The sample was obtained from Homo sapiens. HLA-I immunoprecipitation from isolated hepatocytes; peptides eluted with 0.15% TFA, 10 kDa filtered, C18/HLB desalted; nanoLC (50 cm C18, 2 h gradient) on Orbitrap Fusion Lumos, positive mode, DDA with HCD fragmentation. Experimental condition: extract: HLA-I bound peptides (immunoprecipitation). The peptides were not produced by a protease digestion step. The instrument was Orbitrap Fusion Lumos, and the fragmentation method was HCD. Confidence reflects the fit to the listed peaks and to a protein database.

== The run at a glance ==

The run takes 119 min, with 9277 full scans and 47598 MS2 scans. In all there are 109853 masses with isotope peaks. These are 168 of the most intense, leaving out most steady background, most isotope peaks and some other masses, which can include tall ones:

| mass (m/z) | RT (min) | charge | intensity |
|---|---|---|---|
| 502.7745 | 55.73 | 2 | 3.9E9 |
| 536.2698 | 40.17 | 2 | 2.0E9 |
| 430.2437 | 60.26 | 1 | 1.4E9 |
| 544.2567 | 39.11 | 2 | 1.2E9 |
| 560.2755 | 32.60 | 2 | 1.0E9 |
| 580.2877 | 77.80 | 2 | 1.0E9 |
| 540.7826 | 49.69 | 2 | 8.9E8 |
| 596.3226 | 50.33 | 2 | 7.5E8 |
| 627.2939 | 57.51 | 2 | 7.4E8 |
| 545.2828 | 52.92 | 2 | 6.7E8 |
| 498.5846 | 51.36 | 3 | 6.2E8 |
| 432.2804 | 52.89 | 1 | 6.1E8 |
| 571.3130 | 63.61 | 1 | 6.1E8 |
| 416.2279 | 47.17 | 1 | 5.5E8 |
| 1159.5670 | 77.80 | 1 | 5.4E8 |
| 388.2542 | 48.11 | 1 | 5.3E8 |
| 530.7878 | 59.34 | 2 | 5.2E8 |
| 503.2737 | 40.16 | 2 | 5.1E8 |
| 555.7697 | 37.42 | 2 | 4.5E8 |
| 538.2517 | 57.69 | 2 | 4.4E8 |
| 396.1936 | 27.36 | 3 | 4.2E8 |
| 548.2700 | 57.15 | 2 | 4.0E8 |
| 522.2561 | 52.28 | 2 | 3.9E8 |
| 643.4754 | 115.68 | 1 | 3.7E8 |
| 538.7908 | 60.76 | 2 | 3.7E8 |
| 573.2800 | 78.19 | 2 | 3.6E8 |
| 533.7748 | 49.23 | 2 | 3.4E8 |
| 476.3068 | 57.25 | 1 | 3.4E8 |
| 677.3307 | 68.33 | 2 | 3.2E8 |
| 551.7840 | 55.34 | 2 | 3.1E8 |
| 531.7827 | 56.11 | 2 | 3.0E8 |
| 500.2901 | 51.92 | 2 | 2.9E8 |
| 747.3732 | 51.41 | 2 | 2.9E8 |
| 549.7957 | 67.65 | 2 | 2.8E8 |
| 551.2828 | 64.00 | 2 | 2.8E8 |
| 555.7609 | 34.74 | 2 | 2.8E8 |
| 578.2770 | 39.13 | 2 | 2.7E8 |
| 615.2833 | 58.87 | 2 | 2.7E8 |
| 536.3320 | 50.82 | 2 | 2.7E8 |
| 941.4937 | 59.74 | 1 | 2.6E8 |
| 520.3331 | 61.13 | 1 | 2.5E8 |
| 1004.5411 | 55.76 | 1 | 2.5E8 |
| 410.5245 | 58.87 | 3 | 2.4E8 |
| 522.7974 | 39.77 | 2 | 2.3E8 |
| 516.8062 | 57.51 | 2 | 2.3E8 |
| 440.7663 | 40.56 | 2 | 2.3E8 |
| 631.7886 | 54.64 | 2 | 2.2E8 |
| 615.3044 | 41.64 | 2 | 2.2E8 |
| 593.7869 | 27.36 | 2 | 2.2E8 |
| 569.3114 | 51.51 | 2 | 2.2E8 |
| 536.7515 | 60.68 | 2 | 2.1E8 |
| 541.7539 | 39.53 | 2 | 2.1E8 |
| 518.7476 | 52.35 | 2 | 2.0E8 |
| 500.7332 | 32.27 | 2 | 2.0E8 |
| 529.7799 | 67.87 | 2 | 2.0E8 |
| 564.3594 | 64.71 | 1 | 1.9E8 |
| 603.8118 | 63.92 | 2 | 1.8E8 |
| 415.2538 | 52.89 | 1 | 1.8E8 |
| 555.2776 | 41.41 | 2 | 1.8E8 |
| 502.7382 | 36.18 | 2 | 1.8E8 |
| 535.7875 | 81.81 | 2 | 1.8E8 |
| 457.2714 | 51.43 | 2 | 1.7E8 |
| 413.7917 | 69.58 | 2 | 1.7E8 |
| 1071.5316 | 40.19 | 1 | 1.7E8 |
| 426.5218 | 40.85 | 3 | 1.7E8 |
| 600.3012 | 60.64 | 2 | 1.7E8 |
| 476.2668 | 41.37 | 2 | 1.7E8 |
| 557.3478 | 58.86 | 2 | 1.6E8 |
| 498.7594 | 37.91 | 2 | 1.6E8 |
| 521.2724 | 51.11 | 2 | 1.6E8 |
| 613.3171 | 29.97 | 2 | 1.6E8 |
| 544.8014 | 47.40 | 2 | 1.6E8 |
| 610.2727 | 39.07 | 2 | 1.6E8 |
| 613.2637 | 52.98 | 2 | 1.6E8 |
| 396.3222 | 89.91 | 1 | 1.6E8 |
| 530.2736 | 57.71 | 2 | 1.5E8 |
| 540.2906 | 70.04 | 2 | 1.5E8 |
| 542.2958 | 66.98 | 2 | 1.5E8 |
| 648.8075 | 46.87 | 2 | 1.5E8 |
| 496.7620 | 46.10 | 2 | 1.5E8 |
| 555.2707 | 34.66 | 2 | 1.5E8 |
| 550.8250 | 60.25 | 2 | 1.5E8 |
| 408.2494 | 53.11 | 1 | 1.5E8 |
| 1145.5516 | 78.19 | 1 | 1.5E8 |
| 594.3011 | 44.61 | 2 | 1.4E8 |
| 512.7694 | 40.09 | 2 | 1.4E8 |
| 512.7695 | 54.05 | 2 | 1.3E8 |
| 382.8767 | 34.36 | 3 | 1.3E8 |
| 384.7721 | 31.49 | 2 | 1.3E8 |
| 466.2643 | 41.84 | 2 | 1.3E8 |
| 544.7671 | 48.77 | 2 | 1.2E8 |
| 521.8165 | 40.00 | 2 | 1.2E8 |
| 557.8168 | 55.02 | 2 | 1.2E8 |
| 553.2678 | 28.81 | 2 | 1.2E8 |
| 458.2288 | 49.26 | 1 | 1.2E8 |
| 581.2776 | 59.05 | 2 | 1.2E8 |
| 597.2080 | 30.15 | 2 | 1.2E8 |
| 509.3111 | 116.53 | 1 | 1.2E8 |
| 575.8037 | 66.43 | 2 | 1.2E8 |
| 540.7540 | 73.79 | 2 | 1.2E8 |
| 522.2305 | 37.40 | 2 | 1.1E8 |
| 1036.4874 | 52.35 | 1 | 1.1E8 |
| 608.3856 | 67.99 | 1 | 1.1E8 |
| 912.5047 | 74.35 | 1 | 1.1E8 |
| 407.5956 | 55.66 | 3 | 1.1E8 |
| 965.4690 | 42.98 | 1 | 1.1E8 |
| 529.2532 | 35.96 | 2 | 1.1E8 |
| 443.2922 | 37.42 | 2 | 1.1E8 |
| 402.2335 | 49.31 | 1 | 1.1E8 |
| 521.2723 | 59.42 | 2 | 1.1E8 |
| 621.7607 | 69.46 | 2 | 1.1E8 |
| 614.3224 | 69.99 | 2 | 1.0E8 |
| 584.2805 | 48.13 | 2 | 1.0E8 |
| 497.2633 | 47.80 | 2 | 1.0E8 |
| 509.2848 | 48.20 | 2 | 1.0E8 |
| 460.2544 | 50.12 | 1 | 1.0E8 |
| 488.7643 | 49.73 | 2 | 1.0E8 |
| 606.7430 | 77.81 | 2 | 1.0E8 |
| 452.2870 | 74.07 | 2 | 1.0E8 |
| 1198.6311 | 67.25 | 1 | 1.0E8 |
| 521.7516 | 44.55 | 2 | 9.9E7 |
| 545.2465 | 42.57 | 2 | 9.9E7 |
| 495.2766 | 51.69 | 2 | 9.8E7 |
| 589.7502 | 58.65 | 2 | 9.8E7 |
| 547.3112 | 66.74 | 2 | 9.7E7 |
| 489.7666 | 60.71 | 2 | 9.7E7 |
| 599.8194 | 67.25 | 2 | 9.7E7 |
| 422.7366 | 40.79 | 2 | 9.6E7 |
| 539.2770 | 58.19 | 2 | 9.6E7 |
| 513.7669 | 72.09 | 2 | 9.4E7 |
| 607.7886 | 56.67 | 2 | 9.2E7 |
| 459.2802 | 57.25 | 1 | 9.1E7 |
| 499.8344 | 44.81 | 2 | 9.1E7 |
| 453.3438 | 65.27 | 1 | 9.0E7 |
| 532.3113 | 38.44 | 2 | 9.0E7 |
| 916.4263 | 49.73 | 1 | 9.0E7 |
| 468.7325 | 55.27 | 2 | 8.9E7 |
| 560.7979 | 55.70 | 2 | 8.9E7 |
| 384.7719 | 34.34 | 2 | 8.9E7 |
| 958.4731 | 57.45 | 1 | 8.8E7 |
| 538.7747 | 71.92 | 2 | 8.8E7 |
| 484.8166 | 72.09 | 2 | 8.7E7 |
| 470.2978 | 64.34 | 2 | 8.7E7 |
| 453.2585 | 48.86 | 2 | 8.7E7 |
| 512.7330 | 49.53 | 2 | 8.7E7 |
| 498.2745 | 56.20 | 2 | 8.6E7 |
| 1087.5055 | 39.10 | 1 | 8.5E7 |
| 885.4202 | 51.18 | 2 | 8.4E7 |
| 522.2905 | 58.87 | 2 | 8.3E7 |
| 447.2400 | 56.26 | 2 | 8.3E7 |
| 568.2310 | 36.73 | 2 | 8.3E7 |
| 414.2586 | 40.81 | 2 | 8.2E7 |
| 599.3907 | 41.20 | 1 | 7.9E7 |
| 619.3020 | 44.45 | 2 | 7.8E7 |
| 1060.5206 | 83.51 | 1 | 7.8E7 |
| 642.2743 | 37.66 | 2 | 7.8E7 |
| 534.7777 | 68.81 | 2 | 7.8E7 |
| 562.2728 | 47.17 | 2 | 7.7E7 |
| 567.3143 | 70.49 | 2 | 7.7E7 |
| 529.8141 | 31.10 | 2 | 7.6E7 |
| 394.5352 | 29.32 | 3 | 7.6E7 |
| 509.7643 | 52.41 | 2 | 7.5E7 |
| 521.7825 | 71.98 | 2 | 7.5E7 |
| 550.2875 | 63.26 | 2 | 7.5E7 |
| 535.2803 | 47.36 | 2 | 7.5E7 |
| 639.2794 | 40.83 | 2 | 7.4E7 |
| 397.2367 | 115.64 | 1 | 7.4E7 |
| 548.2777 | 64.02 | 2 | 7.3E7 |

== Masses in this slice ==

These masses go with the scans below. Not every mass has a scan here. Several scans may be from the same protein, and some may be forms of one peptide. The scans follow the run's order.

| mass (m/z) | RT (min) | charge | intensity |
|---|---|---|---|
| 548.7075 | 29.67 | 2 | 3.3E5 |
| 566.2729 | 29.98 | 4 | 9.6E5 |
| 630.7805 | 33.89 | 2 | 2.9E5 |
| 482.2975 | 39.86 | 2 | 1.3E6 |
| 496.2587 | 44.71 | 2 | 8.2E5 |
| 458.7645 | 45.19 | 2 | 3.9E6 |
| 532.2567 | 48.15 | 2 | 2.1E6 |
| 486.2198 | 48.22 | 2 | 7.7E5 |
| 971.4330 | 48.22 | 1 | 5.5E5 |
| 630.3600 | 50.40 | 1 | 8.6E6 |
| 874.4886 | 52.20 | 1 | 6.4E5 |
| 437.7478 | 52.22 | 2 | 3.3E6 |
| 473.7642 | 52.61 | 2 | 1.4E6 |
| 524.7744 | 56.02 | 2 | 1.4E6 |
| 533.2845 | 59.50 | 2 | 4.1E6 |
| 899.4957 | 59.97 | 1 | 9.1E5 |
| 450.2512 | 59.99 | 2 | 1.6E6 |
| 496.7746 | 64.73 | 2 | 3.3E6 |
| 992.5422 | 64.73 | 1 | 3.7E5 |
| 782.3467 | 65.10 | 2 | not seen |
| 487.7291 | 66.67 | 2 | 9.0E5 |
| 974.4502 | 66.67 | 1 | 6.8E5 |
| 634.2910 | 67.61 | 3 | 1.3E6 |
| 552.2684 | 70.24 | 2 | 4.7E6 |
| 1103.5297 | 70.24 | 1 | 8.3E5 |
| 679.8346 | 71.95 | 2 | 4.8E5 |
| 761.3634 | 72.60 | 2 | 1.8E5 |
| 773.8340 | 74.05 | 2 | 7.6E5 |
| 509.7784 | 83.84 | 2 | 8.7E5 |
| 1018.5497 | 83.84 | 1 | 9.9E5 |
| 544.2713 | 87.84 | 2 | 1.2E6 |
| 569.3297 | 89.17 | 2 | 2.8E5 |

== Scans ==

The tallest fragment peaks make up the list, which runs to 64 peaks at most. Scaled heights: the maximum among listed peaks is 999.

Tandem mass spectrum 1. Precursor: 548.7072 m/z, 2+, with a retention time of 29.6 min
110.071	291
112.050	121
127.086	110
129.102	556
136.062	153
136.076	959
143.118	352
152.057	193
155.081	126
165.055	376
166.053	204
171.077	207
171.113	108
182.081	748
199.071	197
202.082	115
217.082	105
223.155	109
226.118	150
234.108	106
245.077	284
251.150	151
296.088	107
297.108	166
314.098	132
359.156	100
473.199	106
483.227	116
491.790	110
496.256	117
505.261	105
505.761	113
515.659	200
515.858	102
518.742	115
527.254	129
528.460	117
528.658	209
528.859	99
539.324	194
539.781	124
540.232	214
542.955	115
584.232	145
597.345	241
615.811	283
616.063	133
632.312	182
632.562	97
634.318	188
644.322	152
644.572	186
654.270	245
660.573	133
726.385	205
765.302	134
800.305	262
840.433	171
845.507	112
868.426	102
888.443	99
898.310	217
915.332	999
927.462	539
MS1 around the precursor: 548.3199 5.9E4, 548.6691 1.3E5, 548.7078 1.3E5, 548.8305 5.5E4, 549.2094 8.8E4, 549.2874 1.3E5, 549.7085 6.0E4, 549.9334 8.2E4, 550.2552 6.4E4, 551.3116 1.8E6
Proposed peptides:
#1 (-17.03)-QSDENKDDY: 0.99
Source protein: Matrin-3 (MATR3, P43243)
Identified fragments:
182.081: y1
297.108: y2
540.232: y4
654.270: y5
199.071: b2
314.098: b3
800.305: b7
915.332: b8
765.302: y6-H2O
296.088: b3-H2O
898.310: b8-NH3
171.077: a2
359.156: int(KDD)
473.199: int(NKDD)
136.076: Y immonium

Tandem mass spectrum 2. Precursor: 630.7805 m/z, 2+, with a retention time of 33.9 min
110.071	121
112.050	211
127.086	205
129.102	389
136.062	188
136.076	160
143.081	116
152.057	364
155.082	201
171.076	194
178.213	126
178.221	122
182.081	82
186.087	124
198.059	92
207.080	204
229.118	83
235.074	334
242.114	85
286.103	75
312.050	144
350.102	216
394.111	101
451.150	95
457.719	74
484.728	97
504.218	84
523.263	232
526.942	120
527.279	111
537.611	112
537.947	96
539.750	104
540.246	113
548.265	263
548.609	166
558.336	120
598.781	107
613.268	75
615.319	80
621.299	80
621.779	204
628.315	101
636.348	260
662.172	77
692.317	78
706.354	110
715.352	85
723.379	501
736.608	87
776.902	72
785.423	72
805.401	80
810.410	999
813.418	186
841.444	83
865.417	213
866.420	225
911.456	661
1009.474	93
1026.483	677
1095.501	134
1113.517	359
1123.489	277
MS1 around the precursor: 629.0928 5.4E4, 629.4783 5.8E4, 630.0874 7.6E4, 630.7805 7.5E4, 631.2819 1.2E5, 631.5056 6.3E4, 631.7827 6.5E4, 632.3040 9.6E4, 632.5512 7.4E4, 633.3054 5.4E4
Proposed peptides: unassigned

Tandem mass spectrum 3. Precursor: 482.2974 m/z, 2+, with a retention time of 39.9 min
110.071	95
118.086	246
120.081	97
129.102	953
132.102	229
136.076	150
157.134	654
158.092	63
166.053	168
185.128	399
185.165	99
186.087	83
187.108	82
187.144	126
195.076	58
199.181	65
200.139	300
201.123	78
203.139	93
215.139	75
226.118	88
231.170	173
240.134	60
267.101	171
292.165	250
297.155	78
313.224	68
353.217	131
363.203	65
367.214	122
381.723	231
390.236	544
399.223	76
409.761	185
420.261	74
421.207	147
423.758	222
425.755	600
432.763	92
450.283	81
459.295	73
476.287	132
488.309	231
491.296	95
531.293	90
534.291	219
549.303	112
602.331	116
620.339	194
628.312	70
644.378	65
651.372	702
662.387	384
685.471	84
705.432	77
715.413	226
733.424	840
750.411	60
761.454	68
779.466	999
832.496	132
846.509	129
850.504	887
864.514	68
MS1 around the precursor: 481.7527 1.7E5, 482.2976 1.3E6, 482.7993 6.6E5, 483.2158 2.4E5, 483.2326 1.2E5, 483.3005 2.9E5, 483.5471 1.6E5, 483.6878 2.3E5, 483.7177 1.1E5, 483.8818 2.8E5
Proposed peptides:
#1 IAKYKELV: 0.99
Source protein: Histamine N-methyltransferase (HNMT, P50135)
Identified fragments:
118.086: y1
231.170: y2
488.309: y4
651.372: y5
779.466: y6
390.236: y6²⁺
850.504: y7
425.755: y7²⁺
185.128: b2
313.224: b3
476.287: b4
733.424: b6
367.214: b6²⁺
846.509: b7
423.758: b7²⁺
761.454: y6-H2O
381.723: y6-NH3²⁺
832.496: y7-H2O
715.413: b6-H2O
157.134: a2
705.432: a6
200.139: int(AK)
292.165: int(KY)
363.203: int(AKY)
420.261: int(KYK)
421.207: int(YKE)
491.296: int(AKYK)
534.291: int(YKEL)
549.303: int(KYKE)
136.076: Y immonium

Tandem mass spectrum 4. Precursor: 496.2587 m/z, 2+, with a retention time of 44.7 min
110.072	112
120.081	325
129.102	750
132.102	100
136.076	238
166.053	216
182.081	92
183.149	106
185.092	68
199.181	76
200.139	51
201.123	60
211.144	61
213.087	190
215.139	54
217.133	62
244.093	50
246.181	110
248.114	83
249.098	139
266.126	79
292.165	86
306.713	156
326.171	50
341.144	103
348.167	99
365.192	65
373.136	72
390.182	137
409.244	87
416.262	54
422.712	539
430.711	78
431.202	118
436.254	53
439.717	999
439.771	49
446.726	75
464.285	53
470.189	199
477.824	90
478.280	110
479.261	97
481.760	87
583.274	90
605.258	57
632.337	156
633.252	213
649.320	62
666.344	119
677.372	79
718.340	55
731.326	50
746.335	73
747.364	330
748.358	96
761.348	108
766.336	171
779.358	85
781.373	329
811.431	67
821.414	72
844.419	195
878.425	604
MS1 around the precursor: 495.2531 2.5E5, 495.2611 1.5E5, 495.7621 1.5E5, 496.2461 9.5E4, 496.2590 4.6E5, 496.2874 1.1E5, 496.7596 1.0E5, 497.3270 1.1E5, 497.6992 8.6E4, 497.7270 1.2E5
Proposed peptides:
#1 LPDQEYKV: 0.99
Source protein: E3 ubiquitin-protein ligase UBR3 (UBR3, Q6ZT12)
Identified fragments:
246.181: y2
409.244: y3
666.344: y5
781.373: y6
878.425: y7
439.717: y7²⁺
211.144: b2
326.171: b3
583.274: b5
746.335: b6
649.320: y5-NH3
430.711: y7-H2O²⁺
431.202: y7-NH3²⁺
183.149: a2
718.340: a6
341.144: int(PDQ)
373.136: int(DQE)
470.189: int(PDQE)
633.252: int(PDQEY)
761.348: int(PDQEYK)
136.076: Y immonium

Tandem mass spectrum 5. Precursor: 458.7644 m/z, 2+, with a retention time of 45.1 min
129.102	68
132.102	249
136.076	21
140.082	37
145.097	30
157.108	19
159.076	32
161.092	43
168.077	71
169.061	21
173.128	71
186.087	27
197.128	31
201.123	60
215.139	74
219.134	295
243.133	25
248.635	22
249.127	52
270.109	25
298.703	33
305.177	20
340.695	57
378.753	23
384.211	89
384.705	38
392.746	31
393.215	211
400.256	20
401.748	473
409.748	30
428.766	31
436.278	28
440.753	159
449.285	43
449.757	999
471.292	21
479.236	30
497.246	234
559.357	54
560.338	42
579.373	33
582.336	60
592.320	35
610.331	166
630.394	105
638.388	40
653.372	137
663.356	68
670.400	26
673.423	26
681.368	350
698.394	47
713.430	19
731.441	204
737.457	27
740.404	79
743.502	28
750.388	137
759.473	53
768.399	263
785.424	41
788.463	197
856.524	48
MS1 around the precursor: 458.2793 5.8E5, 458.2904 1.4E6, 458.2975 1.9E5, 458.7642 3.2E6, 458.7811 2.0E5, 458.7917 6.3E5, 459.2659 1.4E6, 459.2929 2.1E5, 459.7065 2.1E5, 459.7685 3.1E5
Proposed peptides:
#1 QGTARLASL: 0.99
Source protein: Matrin-3 (MATR3, P43243)
Identified fragments:
132.102: y1
219.134: y2
559.357: y5
630.394: y6
731.441: y7
788.463: y8
186.087: b2
698.394: b7
785.424: b8
393.215: b8²⁺
201.123: y2-H2O
713.430: y7-H2O
168.077: b2-H2O
169.061: b2-NH3
270.109: b3-NH3
497.246: b5-NH3
248.635: b5-H2O²⁺
249.127: b5-NH3²⁺
610.331: b6-NH3
305.177: b6-H2O²⁺
681.368: b7-NH3
340.695: b7-H2O²⁺
768.399: b8-NH3
384.211: b8-H2O²⁺
384.705: b8-NH3²⁺
670.400: a7
449.757: precursor-H2O²⁺
159.076: int(GT)

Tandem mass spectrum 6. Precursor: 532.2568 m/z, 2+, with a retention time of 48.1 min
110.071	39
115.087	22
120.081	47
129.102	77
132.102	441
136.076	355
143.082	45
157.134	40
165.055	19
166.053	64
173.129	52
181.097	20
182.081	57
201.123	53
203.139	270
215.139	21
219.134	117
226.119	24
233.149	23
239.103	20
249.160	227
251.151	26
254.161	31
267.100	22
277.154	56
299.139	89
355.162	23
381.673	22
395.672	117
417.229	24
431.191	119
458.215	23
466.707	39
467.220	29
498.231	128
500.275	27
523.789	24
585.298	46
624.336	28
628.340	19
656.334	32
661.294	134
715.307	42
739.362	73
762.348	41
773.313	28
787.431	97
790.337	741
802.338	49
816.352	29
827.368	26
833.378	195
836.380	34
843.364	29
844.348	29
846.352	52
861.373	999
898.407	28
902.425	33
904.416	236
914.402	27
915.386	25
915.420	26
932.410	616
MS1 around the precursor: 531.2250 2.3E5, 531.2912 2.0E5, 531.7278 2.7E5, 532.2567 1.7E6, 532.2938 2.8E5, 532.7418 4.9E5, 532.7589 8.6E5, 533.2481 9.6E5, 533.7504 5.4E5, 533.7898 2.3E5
Proposed peptides:
#1 RPEDYEAAL: 0.99
Source protein: 1,4-alpha-glucan-branching enzyme (GBE1, Q04446)
Identified fragments:
132.102: y1
203.139: y2
254.161: b2
498.231: b4
661.294: b5
790.337: b6
395.672: b6²⁺
861.373: b7
431.191: b7²⁺
932.410: b8
466.707: b8²⁺
773.313: b6-NH3
843.364: b7-H2O
844.348: b7-NH3
914.402: b8-H2O
915.386: b8-NH3
833.378: a7
904.416: a8
115.087: int(AA-CO)
143.082: int(AA)
136.076: Y immonium

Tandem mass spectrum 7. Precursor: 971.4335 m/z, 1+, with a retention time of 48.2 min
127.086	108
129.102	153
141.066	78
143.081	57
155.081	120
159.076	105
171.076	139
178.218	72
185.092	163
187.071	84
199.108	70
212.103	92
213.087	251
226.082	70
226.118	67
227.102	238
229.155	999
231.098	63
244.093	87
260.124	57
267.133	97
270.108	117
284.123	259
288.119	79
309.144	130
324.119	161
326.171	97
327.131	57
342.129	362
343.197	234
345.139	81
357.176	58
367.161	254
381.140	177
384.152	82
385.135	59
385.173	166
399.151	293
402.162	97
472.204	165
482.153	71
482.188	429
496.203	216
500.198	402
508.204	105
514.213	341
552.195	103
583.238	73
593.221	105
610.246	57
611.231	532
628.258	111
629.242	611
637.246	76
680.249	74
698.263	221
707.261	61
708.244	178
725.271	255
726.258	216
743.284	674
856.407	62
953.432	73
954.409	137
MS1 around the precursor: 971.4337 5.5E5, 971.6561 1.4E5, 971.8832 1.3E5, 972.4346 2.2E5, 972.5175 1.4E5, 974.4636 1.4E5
Proposed peptides:
#1 DPEGTENPL: 0.99
Source protein: Src-like-adapter (SLA, Q13239)
Identified fragments:
229.155: y2
343.197: y3
856.407: y8
213.087: b2
342.129: b3
399.151: b4
500.198: b5
629.242: b6
743.284: b7
381.140: b4-H2O
482.188: b5-H2O
611.231: b6-H2O
725.271: b7-H2O
726.258: b7-NH3
185.092: a2
472.204: a5
954.409: precursor-NH3
141.066: int(GT-H2O)
159.076: int(GT)
187.071: int(EG)
199.108: int(PE-CO)
212.103: int(NP)
226.082: int(EN-H2O)
227.102: int(PE)
231.098: int(TE)
244.093: int(EN)
270.108: int(EGT-H2O)
284.123: int(PEG)
288.119: int(EGT)
327.131: int(TEN-H2O)
345.139: int(TEN)
385.173: int(PEGT)
402.162: int(GTEN)
514.213: int(PEGTE)
628.258: int(PEGTEN)

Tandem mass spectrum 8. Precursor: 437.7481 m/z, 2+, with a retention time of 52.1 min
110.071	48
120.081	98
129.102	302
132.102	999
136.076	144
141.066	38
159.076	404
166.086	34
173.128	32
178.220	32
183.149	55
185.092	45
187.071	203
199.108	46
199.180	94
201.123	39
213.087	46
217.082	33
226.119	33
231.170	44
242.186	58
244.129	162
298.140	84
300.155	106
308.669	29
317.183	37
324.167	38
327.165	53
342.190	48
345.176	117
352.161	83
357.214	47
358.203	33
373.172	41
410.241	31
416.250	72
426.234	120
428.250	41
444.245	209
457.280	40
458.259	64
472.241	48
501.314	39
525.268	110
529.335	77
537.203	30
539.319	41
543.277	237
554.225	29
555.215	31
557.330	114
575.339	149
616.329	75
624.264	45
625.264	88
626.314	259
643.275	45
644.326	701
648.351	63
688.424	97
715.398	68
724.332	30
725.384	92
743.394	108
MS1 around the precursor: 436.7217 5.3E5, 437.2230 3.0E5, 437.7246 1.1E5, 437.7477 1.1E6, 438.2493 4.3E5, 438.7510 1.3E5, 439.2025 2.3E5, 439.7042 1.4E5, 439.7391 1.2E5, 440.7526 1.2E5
Proposed peptides:
#1 DAIKDTVL: 0.99
Source protein: Ubiquitin domain-containing protein UBFD1 (UBFD1, O14562)
Identified fragments:
132.102: y1
231.170: y2
575.339: y5
688.424: y6
187.071: b2
300.155: b3
428.250: b4
543.277: b5
644.326: b6
743.394: b7
557.330: y5-H2O
410.241: b4-H2O
525.268: b5-H2O
626.314: b6-H2O
725.384: b7-H2O
159.076: a2
616.329: a6
715.398: a7
173.128: int(TV-CO)
201.123: int(TV)
217.082: int(DT)
242.186: int(IK)
244.129: int(KD)
327.165: int(KDT-H2O)
345.176: int(KDT)
357.214: int(IKD)
444.245: int(KDTV)
458.259: int(IKDT)

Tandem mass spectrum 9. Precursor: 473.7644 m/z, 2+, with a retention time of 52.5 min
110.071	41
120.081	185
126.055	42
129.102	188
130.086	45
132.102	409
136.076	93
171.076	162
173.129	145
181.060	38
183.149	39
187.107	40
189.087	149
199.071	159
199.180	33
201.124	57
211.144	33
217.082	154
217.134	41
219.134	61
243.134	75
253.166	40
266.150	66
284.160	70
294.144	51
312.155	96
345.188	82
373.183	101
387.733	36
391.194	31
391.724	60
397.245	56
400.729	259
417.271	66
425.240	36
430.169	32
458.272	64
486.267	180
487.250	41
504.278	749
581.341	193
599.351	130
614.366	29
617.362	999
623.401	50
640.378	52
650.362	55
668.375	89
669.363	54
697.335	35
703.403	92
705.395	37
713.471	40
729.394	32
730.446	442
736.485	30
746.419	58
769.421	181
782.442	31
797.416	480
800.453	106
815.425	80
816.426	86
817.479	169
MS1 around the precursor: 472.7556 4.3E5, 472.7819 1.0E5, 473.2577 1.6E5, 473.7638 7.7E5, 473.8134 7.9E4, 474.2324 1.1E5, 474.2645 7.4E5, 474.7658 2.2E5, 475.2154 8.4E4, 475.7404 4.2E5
Proposed peptides:
#1 ESIIRSEL: 0.99
Source protein: Forkhead box protein O3 (FOXO3, O43524)
Identified fragments:
132.102: y1
504.278: y4
617.362: y5
730.446: y6
817.479: y7
217.082: b2
599.351: b5
815.425: b7
243.134: y2-H2O
486.267: y4-H2O
487.250: y4-NH3
800.453: y7-NH3
400.729: y7-NH3²⁺
199.071: b2-H2O
312.155: b3-H2O
425.240: b4-H2O
581.341: b5-H2O
668.375: b6-H2O
669.363: b6-NH3
797.416: b7-H2O
189.087: a2
173.129: int(SI-CO)
201.124: int(SI)
373.183: int(RSE)

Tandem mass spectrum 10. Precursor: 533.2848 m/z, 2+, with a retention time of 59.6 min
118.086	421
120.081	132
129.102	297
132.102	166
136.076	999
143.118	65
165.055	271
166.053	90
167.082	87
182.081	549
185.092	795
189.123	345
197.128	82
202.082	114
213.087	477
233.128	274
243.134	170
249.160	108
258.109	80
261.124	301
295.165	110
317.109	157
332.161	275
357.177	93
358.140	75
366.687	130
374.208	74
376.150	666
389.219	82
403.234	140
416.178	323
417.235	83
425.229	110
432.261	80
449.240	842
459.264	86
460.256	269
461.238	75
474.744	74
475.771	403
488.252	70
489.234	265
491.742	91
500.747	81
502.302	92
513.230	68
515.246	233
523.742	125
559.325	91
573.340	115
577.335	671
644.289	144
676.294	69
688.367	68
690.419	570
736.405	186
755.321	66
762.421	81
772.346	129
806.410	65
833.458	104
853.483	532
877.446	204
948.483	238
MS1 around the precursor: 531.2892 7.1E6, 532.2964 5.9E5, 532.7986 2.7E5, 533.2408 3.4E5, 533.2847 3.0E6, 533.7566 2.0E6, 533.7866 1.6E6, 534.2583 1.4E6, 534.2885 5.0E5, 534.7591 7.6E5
Proposed peptides:
#1 DPYLKPYAV: 0.99
Source protein: 1,4-alpha-glucan-branching enzyme (GBE1, Q04446)
Identified fragments:
118.086: y1
189.123: y2
449.240: y4
577.335: y5
690.419: y6
853.483: y7
475.771: y8²⁺
213.087: b2
376.150: b3
489.234: b4
877.446: b7
948.483: b8
474.744: b8²⁺
358.140: b3-H2O
185.092: a2
461.238: a4
233.128: int(PY-CO)
261.124: int(PY)
332.161: int(PYA)
374.208: int(PYL)
389.219: int(KPY)
460.256: int(KPYA)
502.302: int(PYLK)
762.421: int(PYLKPY)
136.076: Y immonium

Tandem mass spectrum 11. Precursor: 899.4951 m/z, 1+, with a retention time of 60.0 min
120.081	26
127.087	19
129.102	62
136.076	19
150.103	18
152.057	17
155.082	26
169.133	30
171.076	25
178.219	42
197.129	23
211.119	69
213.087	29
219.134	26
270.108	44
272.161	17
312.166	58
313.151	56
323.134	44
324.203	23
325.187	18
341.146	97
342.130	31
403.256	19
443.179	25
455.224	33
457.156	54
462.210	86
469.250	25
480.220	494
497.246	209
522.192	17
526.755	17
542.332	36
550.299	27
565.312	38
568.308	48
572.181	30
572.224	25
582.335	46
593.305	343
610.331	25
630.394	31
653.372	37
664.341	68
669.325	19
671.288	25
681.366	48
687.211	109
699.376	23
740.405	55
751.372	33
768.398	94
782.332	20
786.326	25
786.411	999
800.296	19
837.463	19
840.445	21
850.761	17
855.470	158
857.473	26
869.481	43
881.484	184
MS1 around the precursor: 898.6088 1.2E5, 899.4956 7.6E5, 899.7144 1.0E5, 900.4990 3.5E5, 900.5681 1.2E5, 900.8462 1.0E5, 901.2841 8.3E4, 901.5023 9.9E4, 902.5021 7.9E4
Relative to scan 5, the neutral mass is about 17.03 Da lighter. Shared peaks include that scan's y2 and y6. Shifted by that mass: scan 5's b7 to 681.366, b8 to 768.398.
Proposed peptides:
#1 (-17.03)-QGTARLASL: 0.99
Source protein: Matrin-3 (MATR3, P43243)
Identified fragments:
219.134: y2
403.256: y4
630.394: y6
270.108: b3
341.146: b4
497.246: b5
610.331: b6
681.366: b7
768.398: b8
272.161: y3-H2O
542.332: y5-NH3
323.134: b4-H2O
480.220: b5-NH3
593.305: b6-NH3
664.341: b7-NH3
751.372: b8-NH3
313.151: a4
469.250: a5
582.335: a6
653.372: a7
740.405: a8
881.484: precursor-H2O

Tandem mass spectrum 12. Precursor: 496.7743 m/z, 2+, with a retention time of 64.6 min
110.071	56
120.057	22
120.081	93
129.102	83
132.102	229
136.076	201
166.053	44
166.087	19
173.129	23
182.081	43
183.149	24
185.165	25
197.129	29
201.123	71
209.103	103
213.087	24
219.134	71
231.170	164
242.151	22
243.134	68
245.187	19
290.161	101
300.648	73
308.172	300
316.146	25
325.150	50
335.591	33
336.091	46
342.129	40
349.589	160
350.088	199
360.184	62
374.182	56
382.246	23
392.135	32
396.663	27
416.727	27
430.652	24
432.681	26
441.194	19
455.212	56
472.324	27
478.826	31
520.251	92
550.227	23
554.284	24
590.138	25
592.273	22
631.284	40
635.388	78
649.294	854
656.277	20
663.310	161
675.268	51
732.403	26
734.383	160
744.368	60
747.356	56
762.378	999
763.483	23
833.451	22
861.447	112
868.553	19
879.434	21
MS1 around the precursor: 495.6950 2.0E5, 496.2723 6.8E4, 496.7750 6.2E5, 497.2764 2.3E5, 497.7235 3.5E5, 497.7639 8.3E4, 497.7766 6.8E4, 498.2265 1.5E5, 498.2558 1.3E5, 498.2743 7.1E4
Proposed peptides:
#1 HAVPDELVL: 0.99
Source protein: Beta-alanine-activating enzyme (AASDH, Q4L235)
Identified fragments:
132.102: y1
231.170: y2
209.103: b2
308.172: b3
520.251: b5
649.294: b6
325.150: b6²⁺
762.378: b7
861.447: b8
290.161: b3-H2O
631.284: b6-H2O
316.146: b6-H2O²⁺
744.368: b7-H2O
734.383: a7
833.451: a8
197.129: int(VP)
213.087: int(PD)
243.134: int(EL)
342.129: int(PDE)
455.212: int(PDEL)
554.284: int(PDELV)
110.071: H immonium

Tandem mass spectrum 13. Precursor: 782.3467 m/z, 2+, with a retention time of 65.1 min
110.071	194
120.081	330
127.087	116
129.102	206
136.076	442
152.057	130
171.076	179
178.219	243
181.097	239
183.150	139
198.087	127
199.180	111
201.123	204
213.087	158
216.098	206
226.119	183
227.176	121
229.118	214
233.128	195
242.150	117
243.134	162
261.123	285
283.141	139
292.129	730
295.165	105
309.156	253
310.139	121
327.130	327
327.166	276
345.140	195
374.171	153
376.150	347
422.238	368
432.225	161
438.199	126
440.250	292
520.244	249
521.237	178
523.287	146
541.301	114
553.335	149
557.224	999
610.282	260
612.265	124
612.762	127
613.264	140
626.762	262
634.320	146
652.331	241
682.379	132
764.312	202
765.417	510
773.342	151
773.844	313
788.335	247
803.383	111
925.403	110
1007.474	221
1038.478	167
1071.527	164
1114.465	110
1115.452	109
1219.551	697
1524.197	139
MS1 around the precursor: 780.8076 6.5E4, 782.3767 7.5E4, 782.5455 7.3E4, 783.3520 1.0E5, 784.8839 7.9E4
Proposed peptides:
#1 QSEPDGFSHFHLY: 0.99
Source protein: TBC1 domain family member 22A (TBC1D22A, Q8WUA7)
Identified fragments:
295.165: y2
432.225: y3
803.383: y6
1007.474: y8
1219.551: y10
610.282: y10²⁺
216.098: b2
345.140: b3
557.224: b5
198.087: b2-H2O
327.130: b3-H2O
1114.465: b10-H2O
1115.452: b10-NH3
626.762: b11-NH3²⁺
773.342: precursor-H2O²⁺
292.129: int(GFS)
110.071: H immonium
120.081: F immonium
136.076: Y immonium

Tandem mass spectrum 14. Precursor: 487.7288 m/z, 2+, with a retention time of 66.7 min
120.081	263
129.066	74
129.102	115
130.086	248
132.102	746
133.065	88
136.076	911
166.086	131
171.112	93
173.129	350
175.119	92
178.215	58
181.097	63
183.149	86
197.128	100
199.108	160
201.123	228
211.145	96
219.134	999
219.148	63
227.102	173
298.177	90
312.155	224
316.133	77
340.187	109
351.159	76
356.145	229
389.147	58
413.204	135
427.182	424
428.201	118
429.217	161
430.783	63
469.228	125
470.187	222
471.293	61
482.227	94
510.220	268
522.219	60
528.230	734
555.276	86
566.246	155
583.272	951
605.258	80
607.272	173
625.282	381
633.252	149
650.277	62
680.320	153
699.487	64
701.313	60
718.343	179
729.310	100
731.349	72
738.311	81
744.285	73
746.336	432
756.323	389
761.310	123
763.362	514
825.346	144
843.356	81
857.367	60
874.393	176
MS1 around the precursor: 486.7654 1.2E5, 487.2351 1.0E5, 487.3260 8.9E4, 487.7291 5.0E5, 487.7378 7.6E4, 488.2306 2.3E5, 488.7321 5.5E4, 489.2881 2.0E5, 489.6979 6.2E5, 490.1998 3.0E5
Proposed peptides:
#1 TPVDDPMSL: 0.95
Source protein: DNA-binding protein inhibitor ID-2 (ID2, Q02363)
Identified fragments:
132.102: y1
219.134: y2
199.108: b2
298.177: b3
413.204: b4
528.230: b5
625.282: b6
756.323: b7
843.356: b8
201.123: y2-H2O
429.217: y4-H2O
181.097: b2-H2O
510.220: b5-H2O
607.272: b6-H2O
738.311: b7-H2O
825.346: b8-H2O
171.112: a2
312.155: int(PVD)
316.133: int(PMS)
427.182: int(PVDD)

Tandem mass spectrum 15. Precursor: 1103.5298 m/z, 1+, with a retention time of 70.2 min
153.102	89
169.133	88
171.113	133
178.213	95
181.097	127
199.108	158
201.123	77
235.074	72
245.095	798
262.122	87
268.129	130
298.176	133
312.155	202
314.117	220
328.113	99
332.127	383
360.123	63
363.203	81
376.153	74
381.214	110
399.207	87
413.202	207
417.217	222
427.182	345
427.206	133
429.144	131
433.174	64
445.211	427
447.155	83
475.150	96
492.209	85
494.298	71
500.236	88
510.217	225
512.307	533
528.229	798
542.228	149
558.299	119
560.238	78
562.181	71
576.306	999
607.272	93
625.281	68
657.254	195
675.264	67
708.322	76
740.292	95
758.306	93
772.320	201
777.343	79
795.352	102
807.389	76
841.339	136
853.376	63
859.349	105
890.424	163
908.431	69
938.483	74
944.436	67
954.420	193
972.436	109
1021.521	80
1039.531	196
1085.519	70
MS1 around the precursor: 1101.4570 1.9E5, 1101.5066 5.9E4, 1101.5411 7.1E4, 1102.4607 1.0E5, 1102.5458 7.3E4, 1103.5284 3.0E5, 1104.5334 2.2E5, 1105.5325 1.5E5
Against scan 14, the neutral mass is about 129.08 Da heavier. The peaks in common include scan 14's b2, b3, b4, b5 and b6. Shifted by that mass: that scan's b8 to 972.436 (b9 here).
Proposed peptides:
#1 TPVDDPM(+15.99)SLL: 0.99
Source protein: DNA-binding protein inhibitor ID-2 (ID2, Q02363)
Identified fragments:
576.306: y5
199.108: b2
298.176: b3
413.202: b4
528.229: b5
625.281: b6
772.320: b7
859.349: b8
972.436: b9
512.307: y5-CH4SO
558.299: y5-H2O
938.483: y9-CH4SO
510.217: b5-H2O
607.272: b6-H2O
708.322: b7-CH4SO
795.352: b8-CH4SO
841.339: b8-H2O
908.431: b9-CH4SO
954.420: b9-H2O
171.113: a2
500.236: a5
944.436: a9
1039.531: precursor-CH4SO
1085.519: precursor-H2O
312.155: int(PVD)
314.117: int(PM(+15.99)S-H2O)
328.113: int(DDP)
332.127: int(PM(+15.99)S)
360.123: int(DPM(+15.99))
427.182: int(PVDD)
445.211: int(PM(+15.99)SL)
447.155: int(DPM(+15.99)S)
475.150: int(DDPM(+15.99))

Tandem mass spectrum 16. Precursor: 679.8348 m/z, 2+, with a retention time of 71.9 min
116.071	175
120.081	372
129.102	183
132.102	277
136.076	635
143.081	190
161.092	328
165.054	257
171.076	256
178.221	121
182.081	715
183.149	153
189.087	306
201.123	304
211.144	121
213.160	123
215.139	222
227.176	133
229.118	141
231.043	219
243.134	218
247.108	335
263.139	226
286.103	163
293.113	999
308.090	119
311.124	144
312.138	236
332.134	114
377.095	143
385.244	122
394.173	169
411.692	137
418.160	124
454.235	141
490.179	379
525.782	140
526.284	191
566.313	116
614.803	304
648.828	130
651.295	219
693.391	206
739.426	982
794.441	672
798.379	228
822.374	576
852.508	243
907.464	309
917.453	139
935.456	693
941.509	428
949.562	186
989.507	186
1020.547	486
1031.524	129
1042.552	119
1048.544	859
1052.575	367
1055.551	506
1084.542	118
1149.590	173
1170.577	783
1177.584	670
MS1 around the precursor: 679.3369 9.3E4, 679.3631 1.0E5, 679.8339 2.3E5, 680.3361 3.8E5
Proposed peptides:
#1 STDNFTRILEY: 0.99
Source protein: Integrin alpha-5 (ITGA5, P08648)
Identified fragments:
182.081: y1
311.124: y2
693.391: y5
794.441: y6
941.509: y7
1055.551: y8
1170.577: y9
189.087: b2
418.160: b4
822.374: b7
411.692: b7²⁺
935.456: b8
1048.544: b9
1177.584: b10
293.113: y2-H2O
171.076: b2-H2O
286.103: b3-H2O
917.453: b8-H2O
1031.524: b9-NH3
161.092: a2
907.464: a8
1020.547: a9
1149.590: a10
215.139: int(LE-CO)
227.176: int(IL)
243.134: int(LE)
120.081: F immonium
136.076: Y immonium

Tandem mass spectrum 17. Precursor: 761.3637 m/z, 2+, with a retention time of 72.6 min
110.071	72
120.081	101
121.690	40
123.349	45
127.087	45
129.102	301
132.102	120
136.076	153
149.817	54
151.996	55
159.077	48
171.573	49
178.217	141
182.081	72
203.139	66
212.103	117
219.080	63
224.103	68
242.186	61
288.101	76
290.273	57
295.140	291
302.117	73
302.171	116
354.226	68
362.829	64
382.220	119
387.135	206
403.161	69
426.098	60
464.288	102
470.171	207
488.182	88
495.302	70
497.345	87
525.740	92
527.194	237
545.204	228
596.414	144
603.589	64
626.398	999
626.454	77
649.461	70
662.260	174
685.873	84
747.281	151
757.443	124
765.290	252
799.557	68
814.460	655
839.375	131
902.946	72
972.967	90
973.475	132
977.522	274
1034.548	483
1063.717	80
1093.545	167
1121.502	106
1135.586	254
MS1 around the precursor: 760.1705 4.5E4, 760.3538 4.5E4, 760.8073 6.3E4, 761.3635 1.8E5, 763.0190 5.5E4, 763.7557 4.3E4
Proposed peptides: not identified

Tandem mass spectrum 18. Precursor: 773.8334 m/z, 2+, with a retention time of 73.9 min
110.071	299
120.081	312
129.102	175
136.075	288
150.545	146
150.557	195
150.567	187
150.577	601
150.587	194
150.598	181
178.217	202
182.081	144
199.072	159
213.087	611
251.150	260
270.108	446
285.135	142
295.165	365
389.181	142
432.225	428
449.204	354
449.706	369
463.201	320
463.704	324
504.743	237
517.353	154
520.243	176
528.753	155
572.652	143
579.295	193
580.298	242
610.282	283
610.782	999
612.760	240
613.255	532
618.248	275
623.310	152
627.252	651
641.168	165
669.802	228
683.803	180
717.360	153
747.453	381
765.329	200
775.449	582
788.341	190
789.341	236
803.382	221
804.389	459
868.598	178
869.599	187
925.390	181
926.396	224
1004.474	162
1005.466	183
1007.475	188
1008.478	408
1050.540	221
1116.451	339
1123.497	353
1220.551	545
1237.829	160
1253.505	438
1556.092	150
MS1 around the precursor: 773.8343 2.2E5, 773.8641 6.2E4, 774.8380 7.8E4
Compared with scan 13, this peptide measures about 17.03 Da lighter. Recurring here: scan 13's y2, y3, y6, y8 and y10²⁺. Shifted by that mass: that scan's b2 to 199.072.
Proposed peptides:
#1 (-17.03)-QSEPDGFSHFHLY: 0.99
Source protein: TBC1 domain family member 22A (TBC1D22A, Q8WUA7)
Identified fragments:
182.081: y1
295.165: y2
432.225: y3
579.295: y4
803.382: y6
1007.475: y8
610.282: y10²⁺
199.072: b2
618.248: b11-NH3²⁺
765.329: precursor-NH3²⁺
110.071: H immonium
120.081: F immonium
136.075: Y immonium

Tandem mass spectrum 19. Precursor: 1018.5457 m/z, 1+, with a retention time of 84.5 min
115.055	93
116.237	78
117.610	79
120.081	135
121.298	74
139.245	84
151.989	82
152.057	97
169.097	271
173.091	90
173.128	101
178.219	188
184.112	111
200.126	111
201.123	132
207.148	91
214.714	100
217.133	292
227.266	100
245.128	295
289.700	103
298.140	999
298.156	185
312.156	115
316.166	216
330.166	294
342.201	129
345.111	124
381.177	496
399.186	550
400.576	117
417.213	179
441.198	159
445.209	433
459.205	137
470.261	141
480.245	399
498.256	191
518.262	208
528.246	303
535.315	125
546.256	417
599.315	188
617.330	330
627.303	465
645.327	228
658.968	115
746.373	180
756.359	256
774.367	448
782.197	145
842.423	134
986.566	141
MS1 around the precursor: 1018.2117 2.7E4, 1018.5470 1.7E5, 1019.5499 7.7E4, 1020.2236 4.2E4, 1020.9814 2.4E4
Proposed peptides:
#1 FPAETVELL: 0.99
Source protein: Protein ITPRID2 (ITPRID2, P28290)
Identified fragments:
245.128: b2
316.166: b3
445.209: b4
546.256: b5
645.327: b6
774.367: b7
528.246: b5-H2O
756.359: b7-H2O
217.133: a2
417.213: a4
518.262: a5
617.330: a6
746.373: a7
298.140: int(PAE)
312.156: int(ETV-H2O)
330.166: int(ETV)
342.201: int(VEL)
399.186: int(PAET)
498.256: int(PAETV)
627.303: int(PAETVE)
120.081: F immonium

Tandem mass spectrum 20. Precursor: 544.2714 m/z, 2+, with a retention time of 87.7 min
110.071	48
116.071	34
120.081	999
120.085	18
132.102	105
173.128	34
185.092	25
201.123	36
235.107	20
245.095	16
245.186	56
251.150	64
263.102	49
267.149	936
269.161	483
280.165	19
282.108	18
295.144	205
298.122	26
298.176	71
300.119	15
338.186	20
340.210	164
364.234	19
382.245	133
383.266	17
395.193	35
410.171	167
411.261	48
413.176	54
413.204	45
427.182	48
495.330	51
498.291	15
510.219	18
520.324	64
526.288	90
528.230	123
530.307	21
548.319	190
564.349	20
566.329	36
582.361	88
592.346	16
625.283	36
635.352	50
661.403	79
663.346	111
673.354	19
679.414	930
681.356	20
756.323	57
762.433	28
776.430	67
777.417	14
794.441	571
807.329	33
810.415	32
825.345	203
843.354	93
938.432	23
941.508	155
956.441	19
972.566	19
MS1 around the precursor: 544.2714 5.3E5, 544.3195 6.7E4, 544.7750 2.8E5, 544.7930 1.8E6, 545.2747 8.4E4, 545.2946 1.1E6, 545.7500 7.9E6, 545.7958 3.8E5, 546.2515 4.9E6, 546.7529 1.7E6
Compared with scan 15, the neutral mass is about 15.99 Da lighter. Shared peaks include that scan's b3, b4, b5 and b6. Moved by the same mass: that scan's b7 to 756.323, b8 to 843.354, b9 to 956.441.
Proposed peptides:
#1 TPVDDPMSLL: 0.90
Source protein: DNA-binding protein inhibitor ID-2 (ID2, Q02363)
Identified fragments:
132.102: y1
245.186: y2
298.176: b3
413.204: b4
528.230: b5
625.283: b6
756.323: b7
843.354: b8
956.441: b9
280.165: b3-H2O
395.193: b4-H2O
510.219: b5-H2O
825.345: b8-H2O
938.432: b9-H2O

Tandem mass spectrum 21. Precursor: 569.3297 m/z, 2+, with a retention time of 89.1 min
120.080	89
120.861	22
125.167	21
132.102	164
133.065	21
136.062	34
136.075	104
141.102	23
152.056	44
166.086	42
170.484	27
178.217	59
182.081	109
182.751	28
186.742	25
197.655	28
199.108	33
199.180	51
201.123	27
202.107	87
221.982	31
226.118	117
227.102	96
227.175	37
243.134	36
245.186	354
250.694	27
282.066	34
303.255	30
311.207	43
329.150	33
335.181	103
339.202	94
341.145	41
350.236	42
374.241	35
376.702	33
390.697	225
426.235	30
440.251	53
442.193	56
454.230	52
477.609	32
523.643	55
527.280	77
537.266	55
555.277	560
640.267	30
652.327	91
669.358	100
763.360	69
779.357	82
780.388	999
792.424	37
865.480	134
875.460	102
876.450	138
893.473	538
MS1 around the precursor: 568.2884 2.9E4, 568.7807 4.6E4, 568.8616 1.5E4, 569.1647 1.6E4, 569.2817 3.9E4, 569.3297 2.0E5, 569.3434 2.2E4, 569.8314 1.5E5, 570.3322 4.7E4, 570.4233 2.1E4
Proposed peptides:
#1 TPENLPQILL: 0.99
Source protein: Matrin-3 (MATR3, P43243)
Identified fragments:
132.102: y1
245.186: y2
199.108: b2
442.193: b4
555.277: b5
652.327: b6
780.388: b7
893.473: b8
227.175: y2-H2O
537.266: b5-H2O
763.360: b7-NH3
875.460: b8-H2O
876.450: b8-NH3
527.280: a5
865.480: a8
226.118: int(PQ)
227.102: int(PE)
339.202: int(LPQ)
341.145: int(PEN)
454.230: int(PENL)

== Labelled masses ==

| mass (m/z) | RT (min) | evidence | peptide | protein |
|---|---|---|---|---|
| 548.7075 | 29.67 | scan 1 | (-17.03)-QSDENKDDY | MATR3 |
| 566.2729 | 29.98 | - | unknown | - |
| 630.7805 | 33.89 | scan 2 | unknown | - |
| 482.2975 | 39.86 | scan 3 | IAKYKELV | HNMT |
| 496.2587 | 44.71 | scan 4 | LPDQEYKV | UBR3 |
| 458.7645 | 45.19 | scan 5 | QGTARLASL | MATR3 |
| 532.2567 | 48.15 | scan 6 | RPEDYEAAL | GBE1 |
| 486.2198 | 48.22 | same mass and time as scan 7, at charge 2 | DPEGTENPL | SLA |
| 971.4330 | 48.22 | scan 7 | DPEGTENPL | SLA |
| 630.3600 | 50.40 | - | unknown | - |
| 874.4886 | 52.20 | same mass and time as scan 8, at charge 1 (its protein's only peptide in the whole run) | DAIKDTVL | UBFD1 (rests on one peptide) |
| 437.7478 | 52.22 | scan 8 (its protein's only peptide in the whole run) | DAIKDTVL | UBFD1 (rests on one peptide) |
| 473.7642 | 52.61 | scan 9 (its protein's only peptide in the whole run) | ESIIRSEL | FOXO3 (rests on one peptide) |
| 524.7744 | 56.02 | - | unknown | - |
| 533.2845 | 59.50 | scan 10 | DPYLKPYAV | GBE1 |
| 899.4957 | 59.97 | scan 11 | (-17.03)-QGTARLASL | MATR3 |
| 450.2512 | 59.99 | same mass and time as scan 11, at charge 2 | (-17.03)-QGTARLASL | MATR3 |
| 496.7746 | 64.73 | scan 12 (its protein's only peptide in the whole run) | HAVPDELVL | AASDH (rests on one peptide) |
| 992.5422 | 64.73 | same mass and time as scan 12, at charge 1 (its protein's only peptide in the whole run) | HAVPDELVL | AASDH (rests on one peptide) |
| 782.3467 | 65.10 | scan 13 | QSEPDGFSHFHLY | TBC1D22A |
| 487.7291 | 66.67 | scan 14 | TPVDDPMSL | ID2 |
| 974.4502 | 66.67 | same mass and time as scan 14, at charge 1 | TPVDDPMSL | ID2 |
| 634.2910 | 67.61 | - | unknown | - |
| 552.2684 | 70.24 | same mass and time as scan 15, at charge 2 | TPVDDPM(+15.99)SLL | ID2 |
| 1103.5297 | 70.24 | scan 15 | TPVDDPM(+15.99)SLL | ID2 |
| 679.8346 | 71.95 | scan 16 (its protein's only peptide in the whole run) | STDNFTRILEY | ITGA5 (rests on one peptide) |
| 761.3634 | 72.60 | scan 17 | unknown | - |
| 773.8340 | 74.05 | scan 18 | (-17.03)-QSEPDGFSHFHLY | TBC1D22A |
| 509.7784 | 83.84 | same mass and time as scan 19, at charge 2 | FPAETVELL | ITPRID2 |
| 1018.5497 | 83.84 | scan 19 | FPAETVELL | ITPRID2 |
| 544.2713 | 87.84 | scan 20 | TPVDDPMSLL | ID2 |
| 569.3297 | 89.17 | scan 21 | TPENLPQILL | MATR3 |

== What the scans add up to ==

- Scans 1, 5, 11 and 21: 3 peptides of Matrin-3 (MATR3, P43243). These scans cover residues 47-55, 134-143 and 765-773 of its 847 residues.
- Scans 6 and 10: 2 peptides of 1,4-alpha-glucan-branching enzyme (GBE1, Q04446). These scans cover residues 10-18 and 35-43 of its 702 residues.
- Scans 14, 15 and 20: 2 peptides of DNA-binding protein inhibitor ID-2 (ID2, Q02363). These scans cover residues 27-36 of its 134 residues.